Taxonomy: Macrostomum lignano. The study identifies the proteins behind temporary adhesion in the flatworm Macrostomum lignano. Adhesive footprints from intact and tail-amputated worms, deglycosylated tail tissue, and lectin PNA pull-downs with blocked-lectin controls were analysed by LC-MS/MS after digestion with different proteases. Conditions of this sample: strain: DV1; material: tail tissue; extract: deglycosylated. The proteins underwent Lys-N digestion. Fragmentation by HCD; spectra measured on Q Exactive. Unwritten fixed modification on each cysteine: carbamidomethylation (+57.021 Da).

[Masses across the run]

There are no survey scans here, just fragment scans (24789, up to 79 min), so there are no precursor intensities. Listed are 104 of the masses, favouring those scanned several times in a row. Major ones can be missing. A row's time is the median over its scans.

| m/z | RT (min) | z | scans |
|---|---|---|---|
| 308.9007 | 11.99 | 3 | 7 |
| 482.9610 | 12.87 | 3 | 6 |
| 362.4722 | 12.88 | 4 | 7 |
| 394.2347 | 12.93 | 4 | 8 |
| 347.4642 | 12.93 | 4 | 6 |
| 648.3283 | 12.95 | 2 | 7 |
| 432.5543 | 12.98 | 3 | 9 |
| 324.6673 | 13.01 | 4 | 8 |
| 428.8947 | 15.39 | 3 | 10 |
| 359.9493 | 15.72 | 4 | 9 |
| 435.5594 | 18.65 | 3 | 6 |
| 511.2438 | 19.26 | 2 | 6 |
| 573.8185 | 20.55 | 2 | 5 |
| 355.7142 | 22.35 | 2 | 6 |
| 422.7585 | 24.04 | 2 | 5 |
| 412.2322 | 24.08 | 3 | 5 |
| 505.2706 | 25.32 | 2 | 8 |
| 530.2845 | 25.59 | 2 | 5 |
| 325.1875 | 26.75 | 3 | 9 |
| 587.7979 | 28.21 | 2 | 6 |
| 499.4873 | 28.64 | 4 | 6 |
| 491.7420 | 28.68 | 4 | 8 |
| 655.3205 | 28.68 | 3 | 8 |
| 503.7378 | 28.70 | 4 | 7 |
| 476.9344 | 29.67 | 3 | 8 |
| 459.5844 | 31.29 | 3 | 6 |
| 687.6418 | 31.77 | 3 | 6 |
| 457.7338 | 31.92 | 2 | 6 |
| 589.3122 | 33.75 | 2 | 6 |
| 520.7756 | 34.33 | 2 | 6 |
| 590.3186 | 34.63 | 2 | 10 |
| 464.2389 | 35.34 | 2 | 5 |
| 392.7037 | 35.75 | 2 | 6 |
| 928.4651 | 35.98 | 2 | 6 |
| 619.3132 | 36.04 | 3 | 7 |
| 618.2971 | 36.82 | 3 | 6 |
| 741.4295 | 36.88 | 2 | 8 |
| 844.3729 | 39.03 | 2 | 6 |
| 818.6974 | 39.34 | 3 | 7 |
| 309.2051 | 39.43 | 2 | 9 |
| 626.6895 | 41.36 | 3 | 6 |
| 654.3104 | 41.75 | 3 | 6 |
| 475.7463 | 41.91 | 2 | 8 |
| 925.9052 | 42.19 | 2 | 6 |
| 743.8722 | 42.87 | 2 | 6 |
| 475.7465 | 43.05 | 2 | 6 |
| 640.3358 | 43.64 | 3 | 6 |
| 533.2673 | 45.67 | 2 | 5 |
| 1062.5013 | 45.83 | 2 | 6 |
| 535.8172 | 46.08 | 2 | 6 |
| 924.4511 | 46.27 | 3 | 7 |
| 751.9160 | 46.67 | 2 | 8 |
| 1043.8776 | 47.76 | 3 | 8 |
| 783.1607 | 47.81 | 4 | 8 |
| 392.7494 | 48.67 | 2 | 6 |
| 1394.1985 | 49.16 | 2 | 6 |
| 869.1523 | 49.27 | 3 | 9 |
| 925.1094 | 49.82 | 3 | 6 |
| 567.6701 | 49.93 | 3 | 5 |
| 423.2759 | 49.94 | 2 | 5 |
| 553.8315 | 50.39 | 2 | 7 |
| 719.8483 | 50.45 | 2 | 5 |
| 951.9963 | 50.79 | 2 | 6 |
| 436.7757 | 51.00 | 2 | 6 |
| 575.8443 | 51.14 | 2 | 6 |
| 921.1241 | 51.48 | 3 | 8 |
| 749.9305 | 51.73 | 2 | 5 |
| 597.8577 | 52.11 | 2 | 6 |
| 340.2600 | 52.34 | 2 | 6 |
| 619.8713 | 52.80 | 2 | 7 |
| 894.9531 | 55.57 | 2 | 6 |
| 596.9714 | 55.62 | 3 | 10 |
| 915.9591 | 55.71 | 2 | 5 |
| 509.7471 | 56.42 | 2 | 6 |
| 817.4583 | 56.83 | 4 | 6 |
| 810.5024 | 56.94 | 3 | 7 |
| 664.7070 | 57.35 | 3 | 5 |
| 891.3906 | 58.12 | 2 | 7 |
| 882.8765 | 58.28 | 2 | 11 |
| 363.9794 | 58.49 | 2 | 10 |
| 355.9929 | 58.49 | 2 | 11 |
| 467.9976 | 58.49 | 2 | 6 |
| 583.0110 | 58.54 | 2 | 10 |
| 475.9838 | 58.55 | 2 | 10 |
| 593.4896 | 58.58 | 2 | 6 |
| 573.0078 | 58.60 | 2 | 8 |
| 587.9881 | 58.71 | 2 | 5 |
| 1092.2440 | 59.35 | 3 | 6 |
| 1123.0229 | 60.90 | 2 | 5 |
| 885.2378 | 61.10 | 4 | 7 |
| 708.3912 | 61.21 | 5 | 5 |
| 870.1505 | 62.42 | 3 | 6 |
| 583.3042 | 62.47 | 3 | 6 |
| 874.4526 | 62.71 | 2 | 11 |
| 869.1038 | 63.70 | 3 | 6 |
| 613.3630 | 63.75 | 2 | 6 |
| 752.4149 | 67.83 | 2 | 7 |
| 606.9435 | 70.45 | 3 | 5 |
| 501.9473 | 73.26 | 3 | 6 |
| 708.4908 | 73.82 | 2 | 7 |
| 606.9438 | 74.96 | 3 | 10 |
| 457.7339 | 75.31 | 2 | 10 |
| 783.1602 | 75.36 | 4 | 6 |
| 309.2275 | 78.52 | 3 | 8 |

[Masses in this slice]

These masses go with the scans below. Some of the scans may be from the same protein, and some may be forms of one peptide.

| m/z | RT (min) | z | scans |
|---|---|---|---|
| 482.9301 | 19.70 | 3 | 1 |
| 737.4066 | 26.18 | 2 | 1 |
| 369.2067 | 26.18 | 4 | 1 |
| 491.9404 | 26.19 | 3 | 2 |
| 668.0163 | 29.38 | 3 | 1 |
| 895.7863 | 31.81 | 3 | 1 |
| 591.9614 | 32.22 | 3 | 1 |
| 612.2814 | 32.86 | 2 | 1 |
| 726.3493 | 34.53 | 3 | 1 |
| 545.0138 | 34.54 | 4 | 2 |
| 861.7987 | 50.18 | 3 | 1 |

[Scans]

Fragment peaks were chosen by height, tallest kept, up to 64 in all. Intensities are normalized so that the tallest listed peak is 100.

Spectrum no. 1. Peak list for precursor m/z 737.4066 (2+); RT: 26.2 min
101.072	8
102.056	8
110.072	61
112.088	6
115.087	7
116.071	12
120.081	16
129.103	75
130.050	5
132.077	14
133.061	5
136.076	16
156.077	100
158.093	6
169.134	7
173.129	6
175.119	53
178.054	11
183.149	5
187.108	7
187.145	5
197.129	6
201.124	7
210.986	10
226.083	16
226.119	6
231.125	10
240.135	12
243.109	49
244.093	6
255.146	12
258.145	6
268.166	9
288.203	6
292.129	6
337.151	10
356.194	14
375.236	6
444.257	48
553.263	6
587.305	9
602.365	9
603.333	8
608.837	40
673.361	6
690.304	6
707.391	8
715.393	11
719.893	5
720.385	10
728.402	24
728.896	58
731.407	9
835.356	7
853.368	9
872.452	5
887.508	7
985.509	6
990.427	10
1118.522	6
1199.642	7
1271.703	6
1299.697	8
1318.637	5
Interpretation: KETLDREVQSLR [0.99]
Source protein: Paramyosin (A0A1I8I3Y4)
Peaks accounted for:
| m/z | ion |
|---|---|
| 101.072 | imm Q |
| 102.056 | imm E |
| 112.088 | imm R-NH3 |
| 158.093 | y1-NH3 |
| 175.119 | y1 |
| 240.135 | b2-H2O |
| 258.145 | b2 |
| 288.203 | y2 |
| 375.236 | y3 |
| 444.257 | y7++ |
| 587.305 | b5 |
| 602.365 | y5 |
| 608.837 | y10++ |
| 673.361 | y11++ |
| 728.402 | p-H2O++ |
| 728.896 | p-NH3++ |
| 731.407 | y6 |
| 872.452 | b7 |
| 887.508 | y7 |
| 985.509 | y8-NH3 |
| 1199.642 | y10-NH3 |
| 1271.703 | a11 |
| 1299.697 | b11 |

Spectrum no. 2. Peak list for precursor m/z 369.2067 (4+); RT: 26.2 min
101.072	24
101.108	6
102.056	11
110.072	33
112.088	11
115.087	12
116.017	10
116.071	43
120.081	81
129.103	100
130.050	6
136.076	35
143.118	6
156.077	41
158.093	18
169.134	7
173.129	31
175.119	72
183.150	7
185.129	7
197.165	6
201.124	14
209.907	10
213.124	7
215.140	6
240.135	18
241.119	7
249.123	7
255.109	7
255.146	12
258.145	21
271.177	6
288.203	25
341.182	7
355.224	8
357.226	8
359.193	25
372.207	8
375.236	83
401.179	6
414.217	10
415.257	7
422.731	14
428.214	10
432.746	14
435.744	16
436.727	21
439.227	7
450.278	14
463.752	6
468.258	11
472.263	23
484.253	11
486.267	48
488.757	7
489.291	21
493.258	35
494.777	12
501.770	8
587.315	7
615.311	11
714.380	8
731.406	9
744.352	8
Same neutral mass as scan 1, at another charge and at about the same time. Recurring here: scan 1's b2, y1, y2, y3 and y6.
Interpretation: KETLDREVQSLR [0.99]
Source protein: Paramyosin (A0A1I8I3Y4)
Peaks accounted for:
| m/z | ion |
|---|---|
| 101.072 | imm Q |
| 101.108 | a1 |
| 102.056 | imm E |
| 112.088 | imm R-NH3 |
| 158.093 | y1-NH3 |
| 175.119 | y1 |
| 240.135 | b2-H2O |
| 241.119 | b2-NH3 |
| 258.145 | b2 |
| 271.177 | y2-NH3 |
| 288.203 | y2 |
| 341.182 | b3-H2O |
| 357.226 | y3-H2O |
| 359.193 | b3 |
| 372.207 | b6++ |
| 375.236 | y3 |
| 401.179 | int. DRE |
| 428.214 | b7-NH3++ |
| 435.744 | y7-NH3++ |
| 436.727 | b7++ |
| 486.267 | b8++ |
| 493.258 | y8-NH3++ |
| 501.770 | y8++ |
| 714.380 | y6-NH3 |
| 731.406 | y6 |

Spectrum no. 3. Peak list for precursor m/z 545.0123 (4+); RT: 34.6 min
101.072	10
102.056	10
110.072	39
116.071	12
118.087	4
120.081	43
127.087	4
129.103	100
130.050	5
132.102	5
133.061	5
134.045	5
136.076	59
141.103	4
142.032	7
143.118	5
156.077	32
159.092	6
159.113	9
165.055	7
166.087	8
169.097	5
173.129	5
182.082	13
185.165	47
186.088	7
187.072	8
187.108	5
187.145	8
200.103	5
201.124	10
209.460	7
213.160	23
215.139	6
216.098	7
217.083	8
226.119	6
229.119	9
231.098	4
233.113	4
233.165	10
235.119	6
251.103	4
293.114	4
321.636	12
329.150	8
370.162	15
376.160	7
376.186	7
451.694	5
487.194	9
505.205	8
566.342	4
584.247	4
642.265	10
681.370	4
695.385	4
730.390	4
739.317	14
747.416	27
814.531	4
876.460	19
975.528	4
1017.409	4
Interpretation: KNTEEGLKFLDYPHEGYH [0.90]
Source protein: Deltameth_res domain-containing protein (BOX15_Mlig015429g10, A0A267DFA6)
Peaks accounted for:
| m/z | ion |
|---|---|
| 102.056 | imm E |
| 110.072 | imm H |
| 120.081 | imm F |
| 136.076 | imm Y |
| 156.077 | y1 |
| 226.119 | b2-NH3 |
| 321.636 | y5++ |
| 370.162 | y6++ |
| 376.160 | y3 |
| 376.186 | int. FLD |
| 451.694 | y7++ |
| 487.194 | y4-H2O |
| 505.205 | y4 |
| 584.247 | int. PHEGY |
| 642.265 | y5 |
| 739.317 | y6 |
| 1017.409 | y8 |

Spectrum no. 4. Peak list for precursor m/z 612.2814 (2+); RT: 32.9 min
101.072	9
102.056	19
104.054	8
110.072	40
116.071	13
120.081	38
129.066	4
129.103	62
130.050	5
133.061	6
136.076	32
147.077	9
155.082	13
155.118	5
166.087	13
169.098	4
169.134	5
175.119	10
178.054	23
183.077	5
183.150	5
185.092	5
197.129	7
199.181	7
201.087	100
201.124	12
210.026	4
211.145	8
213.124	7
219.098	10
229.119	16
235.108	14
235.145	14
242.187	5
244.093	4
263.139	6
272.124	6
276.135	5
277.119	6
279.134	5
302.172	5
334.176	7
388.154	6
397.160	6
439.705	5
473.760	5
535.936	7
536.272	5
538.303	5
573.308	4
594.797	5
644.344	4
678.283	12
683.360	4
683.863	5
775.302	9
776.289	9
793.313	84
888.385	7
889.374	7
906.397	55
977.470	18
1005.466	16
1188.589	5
Interpretation: QRDYDDLVEA [0.90]
Source protein: Paramyosin (A0A1I8I3Y4)
Peaks accounted for:
| m/z | ion |
|---|---|
| 101.072 | a1 |
| 102.056 | imm E |
| 136.076 | imm Y |
| 201.087 | y2-H2O |
| 201.124 | int. DL-CO |
| 219.098 | y2 |
| 229.119 | int. DL |
| 388.154 | b6-H2O++ |
| 397.160 | b6++ |
| 678.283 | b5 |
| 775.302 | b6-H2O |
| 776.289 | b6-NH3 |
| 793.313 | b6 |
| 888.385 | b7-H2O |
| 889.374 | b7-NH3 |
| 906.397 | b7 |
| 977.470 | a8 |
| 1005.466 | b8 |

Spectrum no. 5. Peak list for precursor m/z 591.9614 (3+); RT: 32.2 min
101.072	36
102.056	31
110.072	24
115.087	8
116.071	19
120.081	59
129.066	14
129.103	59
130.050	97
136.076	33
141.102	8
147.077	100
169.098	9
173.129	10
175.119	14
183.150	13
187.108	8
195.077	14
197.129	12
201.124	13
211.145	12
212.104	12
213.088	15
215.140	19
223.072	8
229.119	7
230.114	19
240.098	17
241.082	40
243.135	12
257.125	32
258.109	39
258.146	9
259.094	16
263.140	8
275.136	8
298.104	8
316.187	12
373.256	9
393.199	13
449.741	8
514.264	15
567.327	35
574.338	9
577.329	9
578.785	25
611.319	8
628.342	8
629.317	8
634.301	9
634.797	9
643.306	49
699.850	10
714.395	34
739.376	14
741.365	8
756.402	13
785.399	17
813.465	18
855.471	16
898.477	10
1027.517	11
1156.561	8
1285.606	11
Interpretation: KREQQDLEEELTQQ [0.99]
Source protein: Paramyosin (A0A1I8I3Y4)
Peaks accounted for:
| m/z | ion |
|---|---|
| 101.072 | imm Q |
| 102.056 | imm E |
| 129.066 | y1-H2O |
| 130.050 | y1-NH3 |
| 147.077 | y1 |
| 257.125 | y2-H2O |
| 258.109 | y2-NH3 |
| 263.140 | b4-NH3++ |
| 275.136 | y2 |
| 393.199 | b6++ |
| 449.741 | b7++ |
| 514.264 | b8++ |
| 578.785 | b9++ |
| 634.301 | b10-H2O++ |
| 634.797 | b10-NH3++ |
| 643.306 | b10++ |
| 699.850 | b11++ |
| 741.365 | b12-H2O++ |
| 785.399 | b6 |
| 898.477 | b7 |
| 1027.517 | b8 |
| 1156.561 | b9 |
| 1285.606 | b10 |

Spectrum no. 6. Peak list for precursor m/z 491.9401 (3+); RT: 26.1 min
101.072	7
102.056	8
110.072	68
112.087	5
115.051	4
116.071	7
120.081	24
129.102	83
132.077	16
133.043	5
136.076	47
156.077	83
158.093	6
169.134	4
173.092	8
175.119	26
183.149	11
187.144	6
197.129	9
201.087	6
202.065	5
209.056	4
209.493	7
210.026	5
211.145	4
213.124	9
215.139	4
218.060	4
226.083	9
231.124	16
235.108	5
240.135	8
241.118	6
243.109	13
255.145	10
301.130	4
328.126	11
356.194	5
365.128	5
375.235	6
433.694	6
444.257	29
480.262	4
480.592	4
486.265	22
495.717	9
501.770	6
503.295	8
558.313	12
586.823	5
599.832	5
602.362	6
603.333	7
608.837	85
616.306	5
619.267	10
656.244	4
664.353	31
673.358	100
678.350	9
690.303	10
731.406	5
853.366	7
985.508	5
The same neutral mass as scan 1, at another charge and at about the same time. Recurring here: that scan's y1, y3, y5, y6, y7++, y10++ and y11++.
Interpretation: KETLDREVQSLR [0.99]
Source protein: Paramyosin (A0A1I8I3Y4)
Peaks accounted for:
| m/z | ion |
|---|---|
| 101.072 | imm Q |
| 102.056 | imm E |
| 112.087 | imm R-NH3 |
| 158.093 | y1-NH3 |
| 175.119 | y1 |
| 240.135 | b2-H2O |
| 241.118 | b2-NH3 |
| 375.235 | y3 |
| 444.257 | y7++ |
| 486.265 | b8++ |
| 501.770 | y8++ |
| 503.295 | y4 |
| 558.313 | y9++ |
| 599.832 | y10-H2O++ |
| 602.362 | y5 |
| 608.837 | y10++ |
| 664.353 | y11-H2O++ |
| 673.358 | y11++ |
| 731.406 | y6 |
| 985.508 | y8-NH3 |

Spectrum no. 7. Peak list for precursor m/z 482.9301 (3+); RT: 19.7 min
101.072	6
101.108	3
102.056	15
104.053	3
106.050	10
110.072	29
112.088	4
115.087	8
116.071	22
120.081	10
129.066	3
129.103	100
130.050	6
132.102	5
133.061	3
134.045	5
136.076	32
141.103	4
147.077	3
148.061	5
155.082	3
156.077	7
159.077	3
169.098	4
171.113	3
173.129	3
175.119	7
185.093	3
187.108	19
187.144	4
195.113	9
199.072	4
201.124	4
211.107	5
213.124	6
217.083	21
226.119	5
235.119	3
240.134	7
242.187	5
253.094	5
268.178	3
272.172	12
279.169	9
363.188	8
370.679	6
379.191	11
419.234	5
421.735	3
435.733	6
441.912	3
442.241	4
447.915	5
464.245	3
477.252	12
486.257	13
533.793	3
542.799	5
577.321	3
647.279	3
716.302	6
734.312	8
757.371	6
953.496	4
Interpretation: KRHYGN[+0.9840]LTIKES [0.85]
Source protein: Tetraspanin (A0A1I8I334)
Peaks accounted for:
| m/z | ion |
|---|---|
| 101.108 | a1 |
| 102.056 | imm E |
| 106.050 | y1 |
| 110.072 | imm H |
| 112.088 | imm R-NH3 |
| 136.076 | imm Y |
| 217.083 | y2-H2O |
| 268.178 | b2-NH3 |
| 363.188 | y3 |
| 370.679 | b6-NH3++ |
| 379.191 | b6++ |
| 435.733 | b7++ |
| 477.252 | p-NH3+++ |
| 486.257 | b8++ |
| 533.793 | b9-H2O++ |
| 542.799 | b9++ |
| 577.321 | y5 |
| 757.371 | b6 |
| 953.496 | b8-H2O |

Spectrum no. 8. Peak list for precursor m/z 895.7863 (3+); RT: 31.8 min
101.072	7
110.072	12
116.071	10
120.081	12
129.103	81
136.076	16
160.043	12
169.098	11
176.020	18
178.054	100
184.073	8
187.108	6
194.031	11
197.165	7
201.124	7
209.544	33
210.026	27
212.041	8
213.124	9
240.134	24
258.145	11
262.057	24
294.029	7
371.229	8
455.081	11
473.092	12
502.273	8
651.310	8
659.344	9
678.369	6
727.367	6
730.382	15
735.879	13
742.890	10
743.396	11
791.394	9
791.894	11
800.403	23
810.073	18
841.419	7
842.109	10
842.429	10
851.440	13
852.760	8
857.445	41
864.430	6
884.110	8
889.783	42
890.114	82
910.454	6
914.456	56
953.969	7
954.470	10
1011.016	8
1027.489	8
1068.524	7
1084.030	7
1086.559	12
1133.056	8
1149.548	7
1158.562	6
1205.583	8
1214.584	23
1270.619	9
Interpretation: KELMLQVEDERRNADQLRQQAD [0.90]
Source protein: Paramyosin (A0A1I8I3Y4)
Peaks accounted for:
| m/z | ion |
|---|---|
| 101.072 | imm Q |
| 240.134 | b2-H2O |
| 258.145 | b2 |
| 371.229 | b3 |
| 502.273 | b4 |
| 727.367 | y12-NH3++ |
| 730.382 | y6 |
| 735.879 | y12++ |
| 791.394 | y13-H2O++ |
| 791.894 | y13-NH3++ |
| 800.403 | y13++ |
| 810.073 | y20+++ |
| 841.419 | y7-NH3 |
| 889.783 | p-H2O+++ |
| 890.114 | p-NH3+++ |
| 914.456 | b15++ |
| 1027.489 | y9-NH3 |
| 1068.524 | b9-H2O |
| 1084.030 | y18-NH3++ |
| 1086.559 | b9 |
| 1149.548 | y19-NH3++ |
| 1158.562 | y10 |
| 1205.583 | y20-H2O++ |
| 1214.584 | y20++ |
| 1270.619 | y21-NH3++ |

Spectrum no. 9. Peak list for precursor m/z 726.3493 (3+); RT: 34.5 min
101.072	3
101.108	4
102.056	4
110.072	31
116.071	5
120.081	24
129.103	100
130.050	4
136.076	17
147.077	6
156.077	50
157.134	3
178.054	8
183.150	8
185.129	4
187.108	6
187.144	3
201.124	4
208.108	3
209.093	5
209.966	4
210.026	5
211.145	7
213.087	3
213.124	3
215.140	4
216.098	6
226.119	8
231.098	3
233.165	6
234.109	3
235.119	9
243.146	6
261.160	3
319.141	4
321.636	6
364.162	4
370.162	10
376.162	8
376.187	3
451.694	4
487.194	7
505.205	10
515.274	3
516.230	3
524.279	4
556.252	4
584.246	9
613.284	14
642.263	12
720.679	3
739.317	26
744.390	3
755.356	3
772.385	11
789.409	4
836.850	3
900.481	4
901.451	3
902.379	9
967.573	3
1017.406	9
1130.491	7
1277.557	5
The same neutral mass as scan 3, at another charge and at about the same time. The peaks in common include scan 3's y3, y4, y5, y5++, y6, y6++, y7++ and y8.
Interpretation: KNTEEGLKFLDYPHEGYH [0.99]
Source protein: Deltameth_res domain-containing protein (BOX15_Mlig015429g10, A0A267DFA6)
Peaks accounted for:
| m/z | ion |
|---|---|
| 101.108 | a1 |
| 102.056 | imm E |
| 110.072 | imm H |
| 120.081 | imm F |
| 136.076 | imm Y |
| 156.077 | y1 |
| 213.087 | int. TE-H2O |
| 216.098 | int. NT |
| 226.119 | b2-NH3 |
| 231.098 | int. TE |
| 233.165 | int. FL-CO |
| 235.119 | int. PH |
| 243.146 | b2 |
| 261.160 | int. FL |
| 319.141 | y2 |
| 321.636 | y5++ |
| 364.162 | int. PHE |
| 370.162 | y6++ |
| 376.162 | y3 |
| 376.187 | int. FLD |
| 451.694 | y7++ |
| 487.194 | y4-H2O |
| 505.205 | y4 |
| 515.274 | b9-H2O++ |
| 524.279 | b9++ |
| 584.246 | int. PHEGY |
| 642.263 | y5 |
| 720.679 | p-NH3+++ |
| 739.317 | y6 |
| 744.390 | a7 |
| 755.356 | b7-NH3 |
| 772.385 | b7 |
| 900.481 | b8 |
| 901.451 | b15++ |
| 902.379 | y7 |
| 1017.406 | y8 |
| 1130.491 | y9 |
| 1277.557 | y10 |

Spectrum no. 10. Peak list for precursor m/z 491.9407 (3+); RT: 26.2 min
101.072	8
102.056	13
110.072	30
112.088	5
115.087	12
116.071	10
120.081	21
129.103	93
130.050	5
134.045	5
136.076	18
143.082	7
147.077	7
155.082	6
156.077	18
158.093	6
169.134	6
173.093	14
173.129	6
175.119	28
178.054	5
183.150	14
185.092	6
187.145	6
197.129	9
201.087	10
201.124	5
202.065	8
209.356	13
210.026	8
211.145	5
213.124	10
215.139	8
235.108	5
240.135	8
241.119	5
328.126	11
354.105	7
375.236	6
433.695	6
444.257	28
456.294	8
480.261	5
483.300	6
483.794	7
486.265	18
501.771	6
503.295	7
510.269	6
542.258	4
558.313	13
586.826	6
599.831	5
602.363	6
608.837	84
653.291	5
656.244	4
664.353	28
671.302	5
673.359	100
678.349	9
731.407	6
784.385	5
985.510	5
The same neutral mass as scan 1, at another charge and at about the same time. The peaks in common include that scan's y1, y3, y5, y6, y7++, y10++ and y11++.
Interpretation: KETLDREVQSLR [0.99]
Source protein: Paramyosin (A0A1I8I3Y4)
Peaks accounted for:
| m/z | ion |
|---|---|
| 101.072 | imm Q |
| 102.056 | imm E |
| 112.088 | imm R-NH3 |
| 158.093 | y1-NH3 |
| 173.129 | int. SL-CO |
| 175.119 | y1 |
| 187.145 | int. TL-CO |
| 197.129 | int. TL-H2O |
| 201.124 | int. SL |
| 215.139 | int. TL |
| 240.135 | b2-H2O |
| 241.119 | b2-NH3 |
| 375.236 | y3 |
| 444.257 | y7++ |
| 486.265 | b8++ |
| 501.771 | y8++ |
| 503.295 | y4 |
| 558.313 | y9++ |
| 599.831 | y10-H2O++ |
| 602.363 | y5 |
| 608.837 | y10++ |
| 664.353 | y11-H2O++ |
| 673.359 | y11++ |
| 731.407 | y6 |
| 985.510 | y8-NH3 |

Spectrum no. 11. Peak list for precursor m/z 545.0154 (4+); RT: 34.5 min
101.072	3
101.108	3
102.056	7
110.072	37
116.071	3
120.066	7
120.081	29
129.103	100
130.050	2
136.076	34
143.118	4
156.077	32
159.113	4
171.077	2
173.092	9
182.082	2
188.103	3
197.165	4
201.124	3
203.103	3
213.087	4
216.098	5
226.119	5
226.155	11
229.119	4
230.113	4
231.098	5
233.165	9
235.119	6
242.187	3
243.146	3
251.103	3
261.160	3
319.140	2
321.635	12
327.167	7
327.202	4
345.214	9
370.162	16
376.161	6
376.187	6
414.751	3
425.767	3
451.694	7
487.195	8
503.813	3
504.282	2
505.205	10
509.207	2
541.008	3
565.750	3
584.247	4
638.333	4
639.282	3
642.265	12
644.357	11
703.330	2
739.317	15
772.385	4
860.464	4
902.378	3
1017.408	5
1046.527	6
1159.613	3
Same neutral mass as scan 9, at another charge and at about the same time. The peaks in common include that scan's y4, y5, y5++, y6, y6++, y7, y7++ and y8.
Interpretation: KNTEEGLKFLDYPHEGYH [0.99]
Source protein: Deltameth_res domain-containing protein (BOX15_Mlig015429g10, A0A267DFA6)
Peaks accounted for:
| m/z | ion |
|---|---|
| 101.108 | a1 |
| 102.056 | imm E |
| 110.072 | imm H |
| 120.081 | imm F |
| 136.076 | imm Y |
| 156.077 | y1 |
| 188.103 | int. NT-CO |
| 201.124 | int. LD-CO |
| 203.103 | int. TE-CO |
| 213.087 | int. TE-H2O |
| 216.098 | int. NT |
| 226.119 | b2-NH3 |
| 229.119 | int. LD |
| 231.098 | int. TE |
| 233.165 | int. FL-CO |
| 235.119 | int. PH |
| 242.187 | int. LK |
| 243.146 | b2 |
| 261.160 | int. FL |
| 319.140 | y2 |
| 321.635 | y5++ |
| 327.167 | b3-NH3 |
| 370.162 | y6++ |
| 376.161 | y3 |
| 376.187 | int. FLD |
| 451.694 | y7++ |
| 487.195 | y4-H2O |
| 504.282 | int. KFLD |
| 505.205 | y4 |
| 509.207 | y8++ |
| 565.750 | y9++ |
| 584.247 | int. PHEGY |
| 638.333 | b11++ |
| 639.282 | y10++ |
| 642.265 | y5 |
| 703.330 | y11++ |
| 739.317 | y6 |
| 772.385 | b7 |
| 902.378 | y7 |
| 1017.408 | y8 |

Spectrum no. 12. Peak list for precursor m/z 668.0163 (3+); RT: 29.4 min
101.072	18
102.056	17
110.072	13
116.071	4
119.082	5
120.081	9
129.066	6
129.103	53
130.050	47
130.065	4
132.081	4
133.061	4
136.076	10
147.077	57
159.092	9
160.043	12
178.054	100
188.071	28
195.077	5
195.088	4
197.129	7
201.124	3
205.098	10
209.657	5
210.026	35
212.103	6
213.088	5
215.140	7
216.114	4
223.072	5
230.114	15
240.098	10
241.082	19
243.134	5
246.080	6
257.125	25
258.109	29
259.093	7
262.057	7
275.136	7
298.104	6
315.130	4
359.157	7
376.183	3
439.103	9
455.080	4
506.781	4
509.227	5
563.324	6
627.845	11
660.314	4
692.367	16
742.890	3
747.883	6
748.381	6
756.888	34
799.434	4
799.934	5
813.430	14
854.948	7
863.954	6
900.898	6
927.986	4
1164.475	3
Interpretation: KVKREQQDLEEELTQQ via the M+1 peak [0.99]
Source protein: Paramyosin (A0A1I8I3Y4)
Peaks accounted for:
| m/z | ion |
|---|---|
| 101.072 | imm Q |
| 102.056 | imm E |
| 129.066 | y1-H2O |
| 130.050 | y1-NH3 |
| 147.077 | y1 |
| 257.125 | y2-H2O |
| 258.109 | y2-NH3 |
| 275.136 | y2 |
| 359.157 | y3-NH3 |
| 376.183 | y3 |
| 506.781 | b8++ |
| 563.324 | b9++ |
| 627.845 | b10++ |
| 692.367 | b11++ |
| 747.883 | b12-H2O++ |
| 748.381 | b12-NH3++ |
| 756.888 | b12++ |
| 813.430 | b13++ |
| 854.948 | b14-H2O++ |
| 863.954 | b14++ |
| 927.986 | b15++ |

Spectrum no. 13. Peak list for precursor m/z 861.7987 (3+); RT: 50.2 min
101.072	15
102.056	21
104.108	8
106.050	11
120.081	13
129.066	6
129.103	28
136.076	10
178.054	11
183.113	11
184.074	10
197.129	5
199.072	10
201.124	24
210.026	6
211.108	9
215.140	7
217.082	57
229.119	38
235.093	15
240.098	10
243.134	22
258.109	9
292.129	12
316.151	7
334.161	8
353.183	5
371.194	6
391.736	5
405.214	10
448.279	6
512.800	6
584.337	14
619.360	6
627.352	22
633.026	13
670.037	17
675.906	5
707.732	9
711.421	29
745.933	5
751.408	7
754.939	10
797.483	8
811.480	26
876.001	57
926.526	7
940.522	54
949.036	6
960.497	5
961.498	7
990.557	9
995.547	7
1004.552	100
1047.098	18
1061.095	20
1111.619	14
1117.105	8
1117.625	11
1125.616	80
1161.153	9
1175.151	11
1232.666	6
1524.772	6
Interpretation: KGRAQVAALEGRIASLEEQLEVES [0.99]
Source protein: Paramyosin (A0A1I8I3Y4)
Peaks accounted for:
| m/z | ion |
|---|---|
| 101.072 | imm Q |
| 102.056 | imm E |
| 106.050 | y1 |
| 183.113 | int. SL-H2O |
| 201.124 | int. SL |
| 211.108 | int. EV-H2O |
| 215.140 | int. LE-CO |
| 217.082 | y2-H2O |
| 229.119 | int. EV |
| 235.093 | y2 |
| 240.098 | int. EQ-H2O |
| 243.134 | int. LE |
| 258.109 | int. EQ |
| 316.151 | y3-H2O |
| 334.161 | y3 |
| 353.183 | int. EQL-H2O |
| 371.194 | int. EQL |
| 391.736 | b8++ |
| 448.279 | b9++ |
| 512.800 | b10++ |
| 619.360 | b12++ |
| 675.906 | b13++ |
| 711.421 | b7 |
| 745.933 | b15-H2O++ |
| 754.939 | b15++ |
| 811.480 | b16++ |
| 876.001 | b17++ |
| 940.522 | b18++ |
| 995.547 | b19-H2O++ |
| 1004.552 | b19++ |
| 1061.095 | b20++ |
| 1117.105 | b21-NH3++ |
| 1125.616 | b21++ |
| 1175.151 | b22++ |

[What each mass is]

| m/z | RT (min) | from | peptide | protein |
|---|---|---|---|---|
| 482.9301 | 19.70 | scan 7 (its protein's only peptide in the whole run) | KRHYGN[+0.9840]LTIKES | Tetraspanin (A0A1I8I334) (rests on one peptide) |
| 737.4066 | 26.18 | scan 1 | KETLDREVQSLR | Paramyosin (A0A1I8I3Y4) |
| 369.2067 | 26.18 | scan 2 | KETLDREVQSLR | Paramyosin (A0A1I8I3Y4) |
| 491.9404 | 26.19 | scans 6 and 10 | KETLDREVQSLR | Paramyosin (A0A1I8I3Y4) |
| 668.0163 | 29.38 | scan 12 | KVKREQQDLEEELTQQ via the M+1 peak | Paramyosin (A0A1I8I3Y4) |
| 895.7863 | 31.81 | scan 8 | KELMLQVEDERRNADQLRQQAD | Paramyosin (A0A1I8I3Y4) |
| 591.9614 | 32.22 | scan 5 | KREQQDLEEELTQQ | Paramyosin (A0A1I8I3Y4) |
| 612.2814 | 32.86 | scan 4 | QRDYDDLVEA | Paramyosin (A0A1I8I3Y4) |
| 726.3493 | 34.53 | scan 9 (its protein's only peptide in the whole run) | KNTEEGLKFLDYPHEGYH | Deltameth_res domain-containing protein (A0A267DFA6) (rests on one peptide) |
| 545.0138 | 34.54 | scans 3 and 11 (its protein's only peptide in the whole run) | KNTEEGLKFLDYPHEGYH | Deltameth_res domain-containing protein (A0A267DFA6) (rests on one peptide) |
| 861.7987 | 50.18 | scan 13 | KGRAQVAALEGRIASLEEQLEVES | Paramyosin (A0A1I8I3Y4) |

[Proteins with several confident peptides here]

- Scans 1, 2, 4, 5, 6, 8, 10, 12 and 13: 6 peptides of Paramyosin (A0A1I8I3Y4). These scans cover residues 2435-2458, 2476-2497, 2505-2520 and 2528-2549 of its 2605 residues.